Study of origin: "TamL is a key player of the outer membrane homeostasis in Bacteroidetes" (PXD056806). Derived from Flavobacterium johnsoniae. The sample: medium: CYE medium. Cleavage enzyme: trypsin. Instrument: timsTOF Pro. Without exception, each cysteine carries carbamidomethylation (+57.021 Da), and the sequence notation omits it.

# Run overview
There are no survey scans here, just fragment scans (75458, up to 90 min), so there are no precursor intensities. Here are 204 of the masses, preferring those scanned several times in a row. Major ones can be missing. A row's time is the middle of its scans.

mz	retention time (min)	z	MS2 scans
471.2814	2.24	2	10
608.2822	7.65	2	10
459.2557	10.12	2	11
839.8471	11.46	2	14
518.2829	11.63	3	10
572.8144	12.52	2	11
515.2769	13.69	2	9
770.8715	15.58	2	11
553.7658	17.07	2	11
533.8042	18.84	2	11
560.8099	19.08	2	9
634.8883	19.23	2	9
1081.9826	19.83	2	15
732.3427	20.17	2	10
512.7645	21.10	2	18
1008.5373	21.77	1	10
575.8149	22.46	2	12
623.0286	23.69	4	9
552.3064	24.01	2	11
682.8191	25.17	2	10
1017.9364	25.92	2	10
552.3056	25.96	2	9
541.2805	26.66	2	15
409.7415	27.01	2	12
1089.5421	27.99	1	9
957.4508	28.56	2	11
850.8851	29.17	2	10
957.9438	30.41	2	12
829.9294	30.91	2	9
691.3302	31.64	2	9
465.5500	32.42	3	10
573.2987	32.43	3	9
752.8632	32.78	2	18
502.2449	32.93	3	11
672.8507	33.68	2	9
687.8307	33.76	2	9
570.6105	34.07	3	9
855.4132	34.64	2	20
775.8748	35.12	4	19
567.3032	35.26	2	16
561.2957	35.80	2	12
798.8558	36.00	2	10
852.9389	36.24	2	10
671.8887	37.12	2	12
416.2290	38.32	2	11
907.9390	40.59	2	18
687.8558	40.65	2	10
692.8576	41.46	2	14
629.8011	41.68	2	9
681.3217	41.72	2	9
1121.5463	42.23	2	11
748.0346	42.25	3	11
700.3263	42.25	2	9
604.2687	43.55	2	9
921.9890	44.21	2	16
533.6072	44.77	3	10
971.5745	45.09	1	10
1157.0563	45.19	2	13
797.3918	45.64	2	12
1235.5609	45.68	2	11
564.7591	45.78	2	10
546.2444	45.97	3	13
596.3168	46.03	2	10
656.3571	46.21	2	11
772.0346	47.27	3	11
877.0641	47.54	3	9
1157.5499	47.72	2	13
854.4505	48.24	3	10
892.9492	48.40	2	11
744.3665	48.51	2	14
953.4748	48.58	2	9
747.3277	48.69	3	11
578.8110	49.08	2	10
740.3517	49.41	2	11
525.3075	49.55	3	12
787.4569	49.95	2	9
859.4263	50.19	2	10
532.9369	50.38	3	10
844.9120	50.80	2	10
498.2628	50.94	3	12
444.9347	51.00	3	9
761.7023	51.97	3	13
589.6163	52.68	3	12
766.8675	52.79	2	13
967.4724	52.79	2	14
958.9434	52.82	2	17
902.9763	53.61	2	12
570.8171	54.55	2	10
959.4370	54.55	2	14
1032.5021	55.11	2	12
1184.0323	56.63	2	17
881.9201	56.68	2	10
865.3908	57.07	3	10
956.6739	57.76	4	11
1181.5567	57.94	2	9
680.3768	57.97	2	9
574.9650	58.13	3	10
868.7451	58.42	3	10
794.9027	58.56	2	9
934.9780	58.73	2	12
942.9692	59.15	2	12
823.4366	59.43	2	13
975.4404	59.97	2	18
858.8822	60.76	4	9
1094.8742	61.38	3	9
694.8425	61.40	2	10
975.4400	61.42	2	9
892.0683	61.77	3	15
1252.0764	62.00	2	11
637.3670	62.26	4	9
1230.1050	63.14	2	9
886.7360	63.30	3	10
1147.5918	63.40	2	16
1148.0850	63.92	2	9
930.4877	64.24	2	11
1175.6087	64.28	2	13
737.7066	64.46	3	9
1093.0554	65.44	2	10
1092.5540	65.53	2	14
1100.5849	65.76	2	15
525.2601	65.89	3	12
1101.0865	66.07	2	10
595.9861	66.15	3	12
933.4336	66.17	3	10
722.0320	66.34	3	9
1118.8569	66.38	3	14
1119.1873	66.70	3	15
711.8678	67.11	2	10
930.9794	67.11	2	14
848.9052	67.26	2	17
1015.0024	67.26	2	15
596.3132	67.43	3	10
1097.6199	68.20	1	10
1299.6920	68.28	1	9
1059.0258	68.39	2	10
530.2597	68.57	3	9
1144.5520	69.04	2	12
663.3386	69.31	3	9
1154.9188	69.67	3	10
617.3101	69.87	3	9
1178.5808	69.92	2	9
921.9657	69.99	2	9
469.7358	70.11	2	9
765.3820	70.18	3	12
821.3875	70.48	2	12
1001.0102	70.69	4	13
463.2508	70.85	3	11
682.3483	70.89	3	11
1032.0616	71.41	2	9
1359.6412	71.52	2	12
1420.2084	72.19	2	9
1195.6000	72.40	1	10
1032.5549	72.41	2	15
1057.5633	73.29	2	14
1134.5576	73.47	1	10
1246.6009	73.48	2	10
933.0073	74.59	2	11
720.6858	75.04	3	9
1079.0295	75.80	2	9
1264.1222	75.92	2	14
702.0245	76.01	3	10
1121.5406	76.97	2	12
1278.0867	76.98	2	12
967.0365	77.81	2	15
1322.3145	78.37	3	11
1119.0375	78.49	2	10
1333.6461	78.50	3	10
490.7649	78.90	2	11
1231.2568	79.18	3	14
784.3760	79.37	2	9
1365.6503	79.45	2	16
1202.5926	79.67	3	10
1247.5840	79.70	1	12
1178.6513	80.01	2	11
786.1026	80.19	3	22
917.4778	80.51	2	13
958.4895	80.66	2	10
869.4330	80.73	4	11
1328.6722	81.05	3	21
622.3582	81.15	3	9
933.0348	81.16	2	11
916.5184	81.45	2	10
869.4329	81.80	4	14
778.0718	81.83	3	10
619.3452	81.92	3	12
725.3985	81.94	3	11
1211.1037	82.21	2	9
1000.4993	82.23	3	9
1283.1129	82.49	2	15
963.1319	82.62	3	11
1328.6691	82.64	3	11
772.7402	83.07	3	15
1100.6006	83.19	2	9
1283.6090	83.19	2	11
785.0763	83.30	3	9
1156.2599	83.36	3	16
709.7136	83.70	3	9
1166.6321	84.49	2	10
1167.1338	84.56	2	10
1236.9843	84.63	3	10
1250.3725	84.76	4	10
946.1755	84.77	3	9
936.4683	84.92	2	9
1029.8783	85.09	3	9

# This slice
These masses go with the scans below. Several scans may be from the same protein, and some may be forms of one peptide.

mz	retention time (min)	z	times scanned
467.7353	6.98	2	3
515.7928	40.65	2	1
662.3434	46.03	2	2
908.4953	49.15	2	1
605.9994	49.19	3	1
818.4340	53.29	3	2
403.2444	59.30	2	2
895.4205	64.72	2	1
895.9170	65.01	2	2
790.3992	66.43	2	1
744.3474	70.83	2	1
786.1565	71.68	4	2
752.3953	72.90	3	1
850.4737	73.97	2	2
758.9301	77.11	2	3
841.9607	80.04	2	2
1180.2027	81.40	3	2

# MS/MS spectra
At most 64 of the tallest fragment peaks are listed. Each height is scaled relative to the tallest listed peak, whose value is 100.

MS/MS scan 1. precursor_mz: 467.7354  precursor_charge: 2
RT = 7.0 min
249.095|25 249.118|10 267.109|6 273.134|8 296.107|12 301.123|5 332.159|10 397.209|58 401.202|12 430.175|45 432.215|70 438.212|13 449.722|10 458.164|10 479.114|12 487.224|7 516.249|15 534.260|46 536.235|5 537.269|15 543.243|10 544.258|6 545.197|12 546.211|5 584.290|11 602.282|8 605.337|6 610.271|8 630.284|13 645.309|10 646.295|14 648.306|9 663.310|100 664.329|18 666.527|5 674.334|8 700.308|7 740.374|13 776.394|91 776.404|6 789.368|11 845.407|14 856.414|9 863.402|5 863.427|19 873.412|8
Peaks accounted for:
- 397.209: y3
- 534.260: y4
- 663.310: y5
- 332.159: y5++
- 776.394: y6
- 863.427: y7
- 432.215: y7++
- 401.202: b4
- 516.249: y4-H2O
- 845.407: y7-H2O
- 267.109: EH internal
- 430.175: EHY internal
Rank 1: ASIEHYSK
Match probability: 99%
Protein: Aminopeptidase N-like protein peptidase family M1 (Fjoh_3437, A5FEB2)

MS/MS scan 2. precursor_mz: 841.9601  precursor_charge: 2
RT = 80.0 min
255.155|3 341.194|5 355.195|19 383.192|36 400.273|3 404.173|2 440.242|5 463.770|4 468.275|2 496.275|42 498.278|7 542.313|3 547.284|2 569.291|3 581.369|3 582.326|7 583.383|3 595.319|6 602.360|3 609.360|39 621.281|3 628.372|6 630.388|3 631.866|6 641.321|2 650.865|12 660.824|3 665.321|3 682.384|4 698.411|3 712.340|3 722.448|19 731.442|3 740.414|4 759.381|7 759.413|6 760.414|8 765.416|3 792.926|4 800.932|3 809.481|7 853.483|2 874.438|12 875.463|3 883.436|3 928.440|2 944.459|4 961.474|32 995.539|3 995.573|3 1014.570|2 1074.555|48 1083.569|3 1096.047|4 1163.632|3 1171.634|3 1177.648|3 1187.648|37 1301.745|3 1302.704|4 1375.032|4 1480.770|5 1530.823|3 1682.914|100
Peaks accounted for:
- 341.194: y3
- 759.413: y7
- 874.438: y8
- 961.474: y9
- 1074.555: y10
- 1187.648: y11
- 650.865: y12++
- 383.192: b4
- 496.275: b5
- 609.360: b6
- 722.448: b7
- 809.481: b8
- 944.459: y9-NH3
- 698.411: y13-H2O++
- 1177.648: b12-H2O
- 355.195: a4
- 581.369: a6
- 1682.914: precursor
Rank 1: (-17.03)-QSAILLLSDGTIFHGK
Match probability: 90%
Protein: Carbamoyl phosphate synthase small chain (carA, A0A1M5L6Y3)

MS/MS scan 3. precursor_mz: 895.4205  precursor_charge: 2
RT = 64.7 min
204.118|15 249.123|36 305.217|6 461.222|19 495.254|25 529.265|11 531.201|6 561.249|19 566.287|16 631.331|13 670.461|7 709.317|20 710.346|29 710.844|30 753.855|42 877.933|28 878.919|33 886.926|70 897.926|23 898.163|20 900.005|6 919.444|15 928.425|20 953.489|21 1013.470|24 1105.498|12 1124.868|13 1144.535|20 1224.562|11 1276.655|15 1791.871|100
Peaks accounted for:
- 566.287: y5
- 1013.470: y9
- 249.123: b2
- 1224.562: b12
- 1105.498: b11-H2O
- 886.926: precursor-NH3++
Rank 1: TFGTAGLENTMTTFNGK
Match probability: 60%
Protein: Peptidyl-tRNA hydrolase (pth, A0A1M5HD77), if the peptide is right

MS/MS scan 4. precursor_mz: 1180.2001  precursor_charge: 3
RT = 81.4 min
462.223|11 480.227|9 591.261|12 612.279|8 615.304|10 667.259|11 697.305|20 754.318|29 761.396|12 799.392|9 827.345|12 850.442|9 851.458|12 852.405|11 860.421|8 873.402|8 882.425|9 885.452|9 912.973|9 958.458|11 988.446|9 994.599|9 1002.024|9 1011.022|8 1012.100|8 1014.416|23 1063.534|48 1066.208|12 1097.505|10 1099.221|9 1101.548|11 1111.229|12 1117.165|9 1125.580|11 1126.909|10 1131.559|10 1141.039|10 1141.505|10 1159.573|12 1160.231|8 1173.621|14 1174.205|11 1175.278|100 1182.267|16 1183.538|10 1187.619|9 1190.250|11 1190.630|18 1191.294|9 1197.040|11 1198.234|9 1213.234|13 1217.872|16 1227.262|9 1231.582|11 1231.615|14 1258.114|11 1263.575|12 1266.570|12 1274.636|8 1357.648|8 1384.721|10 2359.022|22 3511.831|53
Peaks accounted for:
- 697.305: y5
- 1063.534: y9
- 462.223: b3
- 591.261: b4
- 754.318: b5
- 1014.416: b7
- 1174.205: precursor-H2O+++
Rank 1: QWFEYPYPAATNVAGNEGGMEYPGIVFCGWK
Match probability: 60%
Protein: Aminopeptidase N-like protein peptidase family M1 (Fjoh_3437, A5FEB2), if the peptide is right

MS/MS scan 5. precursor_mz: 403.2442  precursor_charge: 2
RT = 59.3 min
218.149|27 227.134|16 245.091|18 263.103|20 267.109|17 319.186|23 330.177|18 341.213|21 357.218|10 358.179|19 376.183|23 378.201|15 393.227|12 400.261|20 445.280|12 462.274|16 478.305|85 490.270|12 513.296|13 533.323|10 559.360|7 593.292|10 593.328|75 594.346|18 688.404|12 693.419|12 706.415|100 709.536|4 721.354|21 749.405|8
Peaks accounted for:
- 218.149: y2
- 478.305: y4
- 593.328: y5
- 706.415: y6
- 688.404: y6-H2O
- 263.103: DF internal
Rank 1: VLDFLAK
Match probability: 95%
Protein: Peptidyl-tRNA hydrolase (pth, A0A1M5HD77)

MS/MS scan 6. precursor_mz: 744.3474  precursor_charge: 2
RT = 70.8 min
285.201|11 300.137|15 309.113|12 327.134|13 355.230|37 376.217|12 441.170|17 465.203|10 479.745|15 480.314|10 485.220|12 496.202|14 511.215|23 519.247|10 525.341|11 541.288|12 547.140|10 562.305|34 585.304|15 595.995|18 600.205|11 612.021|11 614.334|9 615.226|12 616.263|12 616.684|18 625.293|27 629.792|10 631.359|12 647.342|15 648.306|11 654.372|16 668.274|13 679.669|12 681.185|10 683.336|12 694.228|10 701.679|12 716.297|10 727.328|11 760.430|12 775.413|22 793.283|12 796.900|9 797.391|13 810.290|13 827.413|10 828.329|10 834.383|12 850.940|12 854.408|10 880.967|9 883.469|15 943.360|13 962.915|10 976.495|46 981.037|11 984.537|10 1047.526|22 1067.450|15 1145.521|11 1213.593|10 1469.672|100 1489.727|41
Peaks accounted for:
- 376.217: y4
- 562.305: y5
- 775.413: y7
- 976.495: y9
- 1047.526: y10
- 327.134: b3
- 441.170: b4
- 479.745: y9-H2O++
- 629.792: y12-NH3++
- 309.113: b3-H2O
- 810.290: b8-NH3
Rank 1: PDNNASNNVWTAGK
Match probability: 85%
Protein: Aminopeptidase N-like protein peptidase family M1 (Fjoh_3437, A5FEB2)

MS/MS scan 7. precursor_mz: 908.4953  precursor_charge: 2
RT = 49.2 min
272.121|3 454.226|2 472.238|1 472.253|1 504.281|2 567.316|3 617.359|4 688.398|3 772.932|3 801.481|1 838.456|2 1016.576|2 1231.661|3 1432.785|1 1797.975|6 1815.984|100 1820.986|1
Peaks accounted for:
- 504.281: y4
- 617.359: y5
- 688.398: y6
- 801.481: y7
- 1016.576: y9
- 1231.661: y11
- 772.932: y14++
- 272.121: b3
- 472.238: b5
- 454.226: b5-H2O
- 567.316: b6-H2O
- 1815.984: precursor
Rank 1: AAEISISQSQLALDKNK
Match probability: 99%
Protein: Outer membrane protein TolC (SAMN05444388_104238, A0A1M5MND3)

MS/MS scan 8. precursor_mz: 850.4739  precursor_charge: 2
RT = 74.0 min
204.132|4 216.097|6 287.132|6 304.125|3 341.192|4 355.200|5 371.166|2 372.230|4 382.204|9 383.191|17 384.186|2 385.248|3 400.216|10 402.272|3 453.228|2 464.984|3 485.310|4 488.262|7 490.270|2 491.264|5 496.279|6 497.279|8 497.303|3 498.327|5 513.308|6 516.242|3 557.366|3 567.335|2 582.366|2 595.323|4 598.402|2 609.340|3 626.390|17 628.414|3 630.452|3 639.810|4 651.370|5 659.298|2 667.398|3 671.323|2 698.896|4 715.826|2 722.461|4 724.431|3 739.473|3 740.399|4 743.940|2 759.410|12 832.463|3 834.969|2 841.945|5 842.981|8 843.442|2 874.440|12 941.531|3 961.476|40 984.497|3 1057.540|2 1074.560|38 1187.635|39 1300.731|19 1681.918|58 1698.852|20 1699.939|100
Relative to scan 2, this peptide measures about 17.03 Da heavier. Shared peaks include scan 2's y3, y7, y8, y9, y10 and y11. Shifted by that mass: that scan's b4 to 400.216, b5 to 513.308, b6 to 626.390, b7 to 739.473.
Peaks accounted for:
- 204.132: y2
- 341.192: y3
- 488.262: y4
- 759.410: y7
- 874.440: y8
- 961.476: y9
- 1074.560: y10
- 1187.635: y11
- 1300.731: y12
- 216.097: b2
- 287.132: b3
- 400.216: b4
- 513.308: b5
- 626.390: b6
- 739.473: b7
- 941.531: b9
- 1057.540: y10-NH3
- 698.896: y13-NH3++
- 382.204: b4-H2O
- 383.191: b4-NH3
- 496.279: b5-NH3
- 740.399: b14-NH3++
- 485.310: a5
- 841.945: precursor-NH3++
- 1699.939: precursor
Rank 1: QSAILLLSDGTIFHGK
Match probability: 99%
Protein: Carbamoyl phosphate synthase small chain (carA, A0A1M5L6Y3)

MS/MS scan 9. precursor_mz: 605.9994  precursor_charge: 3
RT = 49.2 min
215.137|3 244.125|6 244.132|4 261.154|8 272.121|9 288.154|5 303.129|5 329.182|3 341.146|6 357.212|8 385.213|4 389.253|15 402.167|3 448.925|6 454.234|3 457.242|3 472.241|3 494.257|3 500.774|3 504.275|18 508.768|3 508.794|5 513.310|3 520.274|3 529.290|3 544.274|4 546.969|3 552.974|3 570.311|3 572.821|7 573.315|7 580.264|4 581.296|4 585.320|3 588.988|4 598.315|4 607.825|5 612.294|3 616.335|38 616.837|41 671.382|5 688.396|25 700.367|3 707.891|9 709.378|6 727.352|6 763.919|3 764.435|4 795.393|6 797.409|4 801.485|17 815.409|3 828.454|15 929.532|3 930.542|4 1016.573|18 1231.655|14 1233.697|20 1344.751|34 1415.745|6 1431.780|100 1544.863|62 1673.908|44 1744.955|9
The same neutral mass as scan 7, in a different charge state and at about the same time. Recurring here: scan 7's b3, b5, y4, y6, y7, y9 and y11.
Peaks accounted for:
- 261.154: y2
- 389.253: y3
- 504.275: y4
- 688.396: y6
- 801.485: y7
- 929.532: y8
- 1016.573: y9
- 508.794: y9++
- 572.821: y10++
- 1231.655: y11
- 616.335: y11++
- 1344.751: y12
- 1431.780: y13
- 1544.863: y14
- 1673.908: y15
- 1744.955: y16
- 272.121: b3
- 385.213: b4
- 472.241: b5
- 585.320: b6
- 671.382: y6-NH3
- 607.825: y11-NH3++
- 707.891: y13-NH3++
- 763.919: y14-H2O++
- 764.435: y14-NH3++
- 828.454: y15-H2O++
- 454.234: b5-H2O
- 244.132: a3
- 357.212: a4
- 288.154: SIS internal
- 303.129: SQS internal
- 329.182: ISQ internal
- 457.242: QSQL internal
- 616.837: y11++ isotope
Rank 1: AAEISISQSQLALDKNK
Match probability: 99%
Protein: Outer membrane protein TolC (SAMN05444388_104238, A0A1M5MND3)

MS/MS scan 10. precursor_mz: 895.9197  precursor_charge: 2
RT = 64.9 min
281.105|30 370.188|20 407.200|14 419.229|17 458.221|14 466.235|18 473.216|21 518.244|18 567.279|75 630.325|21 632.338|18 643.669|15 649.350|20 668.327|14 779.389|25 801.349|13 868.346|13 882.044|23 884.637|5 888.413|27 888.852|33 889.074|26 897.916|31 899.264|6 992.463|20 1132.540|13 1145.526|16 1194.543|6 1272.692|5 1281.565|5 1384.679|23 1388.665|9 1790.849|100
Peaks accounted for:
- 466.235: y4
- 567.279: y5
- 668.327: y6
- 407.200: b4
- 992.463: b10
- 630.325: b7-H2O
Rank 1: TFGTAGLENTMTTFN(+0.98)GK
Match probability: 35%
Protein: Peptidyl-tRNA hydrolase (pth, A0A1M5HD77), if the peptide is right

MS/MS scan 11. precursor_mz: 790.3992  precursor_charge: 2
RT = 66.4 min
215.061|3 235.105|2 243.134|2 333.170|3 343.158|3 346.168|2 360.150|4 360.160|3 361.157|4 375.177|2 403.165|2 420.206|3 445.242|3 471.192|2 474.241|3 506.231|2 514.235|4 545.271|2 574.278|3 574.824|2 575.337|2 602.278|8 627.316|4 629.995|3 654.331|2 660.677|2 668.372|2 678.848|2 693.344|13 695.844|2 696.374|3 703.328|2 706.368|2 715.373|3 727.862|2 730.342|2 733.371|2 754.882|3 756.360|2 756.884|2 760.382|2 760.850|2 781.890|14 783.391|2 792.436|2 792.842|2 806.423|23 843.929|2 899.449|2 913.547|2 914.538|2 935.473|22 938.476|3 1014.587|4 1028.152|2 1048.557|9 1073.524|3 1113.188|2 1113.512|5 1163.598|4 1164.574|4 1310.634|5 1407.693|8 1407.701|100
Peaks accounted for:
- 420.206: y4
- 693.344: y7
- 806.423: y8
- 935.473: y9
- 1048.557: y10
- 1163.598: y11
- 1310.634: y12
- 1407.701: y13
- 754.882: y14++
- 574.278: y6-H2O
- 695.844: y13-NH3++
- 514.235: b5-H2O
- 627.316: b6-H2O
- 756.360: b7-H2O
- 781.890: precursor-NH3++
- 243.134: IE internal
- 360.160: PFD internal
- 715.373: PFDIEI internal
Rank 1: ATPFDIEITTASGEK
Match probability: 99%
Protein: Scramblase (SAMN05444388_102618, A0A1M5JN72)

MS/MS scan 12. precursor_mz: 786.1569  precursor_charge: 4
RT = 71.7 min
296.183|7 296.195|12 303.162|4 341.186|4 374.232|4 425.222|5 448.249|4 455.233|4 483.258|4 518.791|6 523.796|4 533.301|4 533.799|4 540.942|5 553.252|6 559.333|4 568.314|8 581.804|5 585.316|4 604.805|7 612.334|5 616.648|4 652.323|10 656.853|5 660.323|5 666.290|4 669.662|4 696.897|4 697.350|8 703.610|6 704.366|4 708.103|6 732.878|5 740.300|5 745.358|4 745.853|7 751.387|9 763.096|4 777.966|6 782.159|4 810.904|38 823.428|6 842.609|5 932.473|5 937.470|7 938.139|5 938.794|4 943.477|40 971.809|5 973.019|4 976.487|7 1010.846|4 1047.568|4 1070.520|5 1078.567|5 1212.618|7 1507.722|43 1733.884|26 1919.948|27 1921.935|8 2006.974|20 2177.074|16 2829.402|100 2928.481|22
Peaks accounted for:
- 559.333: y4
- 1078.567: y9
- 1507.722: y13
- 810.904: y14++
- 540.942: y14+++
- 1733.884: y15
- 1919.948: y17
- 2006.974: y18
- 669.662: y18+++
- 2177.074: y20
- 943.477: y26+++
- 976.487: y27+++
- 483.258: b9++
- 568.314: b11++
- 745.358: y13-H2O++
- 745.853: y13-NH3++
- 296.195: b3-H2O
- 425.222: b8-NH3++
- 1047.568: b10-NH3
- 523.796: b10-H2O++
- 553.252: PGNHF internal
- 652.323: PGNHFV internal
Rank 1: LTVPGNHFVVASGELIN(+0.98)GQEVFSADHFKK
Match probability: 55%
Lower-ranked matches: LTVPGNHFVVASGELINGQ(+0.98)EVFSADHFKK 30%
These differ only in where the modification sits.
Protein: Aminopeptidase N-like protein peptidase family M1 (Fjoh_3437, A5FEB2)

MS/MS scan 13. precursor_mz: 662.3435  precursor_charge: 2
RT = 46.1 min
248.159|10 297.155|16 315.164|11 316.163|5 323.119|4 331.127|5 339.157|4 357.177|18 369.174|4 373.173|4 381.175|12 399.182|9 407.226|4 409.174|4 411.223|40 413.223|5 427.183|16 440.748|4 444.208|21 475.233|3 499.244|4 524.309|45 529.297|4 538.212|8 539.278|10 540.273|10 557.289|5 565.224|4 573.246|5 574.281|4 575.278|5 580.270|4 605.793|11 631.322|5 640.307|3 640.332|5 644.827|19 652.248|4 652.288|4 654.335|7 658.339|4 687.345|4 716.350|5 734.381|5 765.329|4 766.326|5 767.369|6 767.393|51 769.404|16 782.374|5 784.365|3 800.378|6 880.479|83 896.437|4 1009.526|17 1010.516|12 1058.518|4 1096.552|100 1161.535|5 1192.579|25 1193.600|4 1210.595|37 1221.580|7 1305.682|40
Peaks accounted for:
- 248.159: y2
- 411.223: y3
- 524.309: y4
- 767.393: y6
- 880.479: y7
- 440.748: y7++
- 1009.526: y8
- 1096.552: y9
- 1210.595: y10
- 605.793: y10++
- 315.164: b3
- 444.208: b4
- 557.289: b5
- 800.378: b7
- 1192.579: y10-H2O
- 297.155: b3-H2O
- 427.183: b4-NH3
- 539.278: b5-H2O
- 540.273: b5-NH3
- 782.374: b7-H2O
- 896.437: b8-NH3
- 1058.518: b9-H2O
- 529.297: a5
- 331.127: NSE internal
- 357.177: ELN internal
Rank 1: LNSELNEIYTK
Match probability: 99%
Protein: Outer membrane protein TolC (SAMN05444388_104238, A0A1M5MND3)

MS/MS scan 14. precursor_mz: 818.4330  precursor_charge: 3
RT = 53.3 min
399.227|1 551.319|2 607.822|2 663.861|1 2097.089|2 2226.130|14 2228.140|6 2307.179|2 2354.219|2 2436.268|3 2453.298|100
Peaks accounted for:
- 551.319: y4
- 2097.089: y17
- 2226.130: y18
- 2354.219: y19
- 663.861: b11++
- 2307.179: b19
- 2453.298: precursor
Rank 1: VKEIETQKEQLNYDLAIYQK
Match probability: 90%
Protein: Outer membrane protein TolC (SAMN05444388_104238, A0A1M5MND3)

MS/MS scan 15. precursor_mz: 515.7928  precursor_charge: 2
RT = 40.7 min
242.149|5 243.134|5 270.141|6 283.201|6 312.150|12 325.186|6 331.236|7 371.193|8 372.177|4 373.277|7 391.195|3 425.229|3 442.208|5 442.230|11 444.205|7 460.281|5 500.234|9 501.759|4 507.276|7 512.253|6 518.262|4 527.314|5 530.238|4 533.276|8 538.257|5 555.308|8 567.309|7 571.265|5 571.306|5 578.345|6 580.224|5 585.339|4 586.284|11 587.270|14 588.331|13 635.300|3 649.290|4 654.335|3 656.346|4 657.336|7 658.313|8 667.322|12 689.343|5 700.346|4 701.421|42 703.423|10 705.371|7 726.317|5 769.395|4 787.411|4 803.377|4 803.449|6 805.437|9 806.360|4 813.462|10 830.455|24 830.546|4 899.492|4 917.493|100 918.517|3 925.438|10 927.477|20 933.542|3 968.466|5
Peaks accounted for:
- 331.236: y3
- 460.281: y4
- 588.331: y5
- 701.421: y6
- 830.455: y7
- 917.493: y8
- 571.306: b5
- 700.346: b6
- 899.492: y8-H2O
- 312.150: b3-H2O
- 507.276: precursor-NH3++
- 371.193: ELQ internal
- 442.230: QEIA internal
- 500.234: ELQE internal
Rank 1: LSELQEIAK
Match probability: 99%
Protein: Transcription termination factor Rho (rho, A0A1M5IP70)

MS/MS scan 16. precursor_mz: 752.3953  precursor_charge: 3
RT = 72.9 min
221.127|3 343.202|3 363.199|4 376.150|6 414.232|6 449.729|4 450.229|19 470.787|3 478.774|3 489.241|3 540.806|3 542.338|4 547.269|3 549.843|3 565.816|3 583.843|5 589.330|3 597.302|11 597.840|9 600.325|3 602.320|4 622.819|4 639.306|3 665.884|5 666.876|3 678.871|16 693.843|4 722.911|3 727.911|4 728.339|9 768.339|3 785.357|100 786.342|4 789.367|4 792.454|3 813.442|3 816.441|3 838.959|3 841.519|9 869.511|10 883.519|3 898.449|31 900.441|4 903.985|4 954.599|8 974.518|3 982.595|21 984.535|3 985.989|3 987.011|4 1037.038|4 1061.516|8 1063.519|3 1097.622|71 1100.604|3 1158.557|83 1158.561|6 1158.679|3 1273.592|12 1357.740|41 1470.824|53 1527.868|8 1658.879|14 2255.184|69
Peaks accounted for:
- 363.199: y3
- 450.229: y4
- 597.302: y5
- 728.339: y6
- 785.357: y7
- 898.449: y8
- 449.729: y8++
- 1061.516: y9
- 1158.561: y10
- 1273.592: y11
- 693.843: y12++
- 985.989: y17++
- 414.232: b4
- 542.338: b5
- 869.511: b8
- 982.595: b9
- 1097.622: b10
- 597.840: b11++
- 1357.740: b12
- 1470.824: b13
- 1527.868: b14
- 1658.879: b15
- 768.339: y7-NH3
- 540.806: b10-NH3++
- 589.330: b11-NH3++
- 841.519: a8
- 954.599: a9
- 2255.184: precursor
- 376.150: DPY internal
Rank 1: GKVEKDVILDPYLGMFSTSR
Match probability: 99%
Protein: Aminopeptidase N-like protein peptidase family M1 (Fjoh_3437, A5FEB2)

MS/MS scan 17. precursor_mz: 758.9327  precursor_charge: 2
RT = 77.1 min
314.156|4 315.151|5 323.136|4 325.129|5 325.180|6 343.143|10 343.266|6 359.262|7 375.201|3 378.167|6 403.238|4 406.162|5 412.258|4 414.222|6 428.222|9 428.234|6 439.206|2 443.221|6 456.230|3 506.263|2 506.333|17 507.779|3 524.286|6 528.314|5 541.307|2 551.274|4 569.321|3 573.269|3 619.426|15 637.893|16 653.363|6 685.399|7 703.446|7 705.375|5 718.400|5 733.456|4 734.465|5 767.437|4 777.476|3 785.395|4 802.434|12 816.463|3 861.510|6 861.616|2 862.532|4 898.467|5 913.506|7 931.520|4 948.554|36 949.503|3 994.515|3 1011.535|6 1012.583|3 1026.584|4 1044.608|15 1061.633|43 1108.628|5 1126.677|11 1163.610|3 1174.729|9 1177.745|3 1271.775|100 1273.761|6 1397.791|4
Peaks accounted for:
- 359.262: y3
- 506.333: y4
- 619.426: y5
- 733.456: y6
- 861.510: y7
- 948.554: y8
- 1061.633: y9
- 1174.729: y10
- 1271.775: y11
- 343.143: b3
- 456.230: b4
- 569.321: b5
- 1011.535: b9
- 931.520: y8-NH3
- 1044.608: y9-NH3
- 325.129: b3-H2O
- 439.206: b4-NH3
- 994.515: b9-NH3
- 315.151: a3
- 428.234: a4
- 375.201: NLF internal
- 653.363: PILSQN internal
Rank 1: MNPILSQNLFLVK
Match probability: 99%
Protein: Scramblase (SAMN05444388_102618, A0A1M5JN72)

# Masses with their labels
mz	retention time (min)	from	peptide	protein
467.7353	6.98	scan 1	ASIEHYSK	Aminopeptidase N-like protein peptidase family M1 (A5FEB2)
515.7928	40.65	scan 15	LSELQEIAK	rho
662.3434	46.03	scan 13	LNSELNEIYTK	Outer membrane protein TolC (A0A1M5MND3)
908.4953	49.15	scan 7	AAEISISQSQLALDKNK	Outer membrane protein TolC (A0A1M5MND3)
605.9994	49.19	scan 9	AAEISISQSQLALDKNK	Outer membrane protein TolC (A0A1M5MND3)
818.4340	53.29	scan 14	VKEIETQKEQLNYDLAIYQK	Outer membrane protein TolC (A0A1M5MND3)
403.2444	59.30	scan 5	VLDFLAK	pth
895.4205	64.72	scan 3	TFGTAGLENTMTTFNGK (uncertain)	pth, if the peptide is right
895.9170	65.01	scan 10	TFGTAGLENTMTTFN(+0.98)GK (only a guess)	pth, if the peptide is right
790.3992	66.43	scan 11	ATPFDIEITTASGEK	Scramblase (A0A1M5JN72)
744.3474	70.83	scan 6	PDNNASNNVWTAGK	Aminopeptidase N-like protein peptidase family M1 (A5FEB2)
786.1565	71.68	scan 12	LTVPGNHFVVASGELIN(+0.98)GQEVFSADHFKK (site uncertain)	Aminopeptidase N-like protein peptidase family M1 (A5FEB2)
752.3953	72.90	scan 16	GKVEKDVILDPYLGMFSTSR	Aminopeptidase N-like protein peptidase family M1 (A5FEB2)
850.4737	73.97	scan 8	QSAILLLSDGTIFHGK	carA
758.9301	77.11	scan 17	MNPILSQNLFLVK	Scramblase (A0A1M5JN72)
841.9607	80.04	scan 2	(-17.03)-QSAILLLSDGTIFHGK	carA
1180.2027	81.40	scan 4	QWFEYPYPAATNVAGNEGGMEYPGIVFCGWK (uncertain)	Aminopeptidase N-like protein peptidase family M1 (A5FEB2), if the peptide is right

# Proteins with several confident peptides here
- Scans 1, 6, 12 and 16: 4 peptides of Aminopeptidase N-like protein peptidase family M1 (Fjoh_3437, A5FEB2). These scans cover residues 255-283, 374-381 and 653-686 of its 756 residues. Scan 4 may belong here too.
- Scans 7, 9, 13 and 14: 3 peptides of Outer membrane protein TolC (SAMN05444388_104238, A0A1M5MND3). These scans cover residues 153-163, 189-208 and 307-323 of its 412 residues.
- Scans 11 and 17: 2 peptides of Scramblase (SAMN05444388_102618, A0A1M5JN72). These scans cover residues 1-13 and 59-73 of its 195 residues.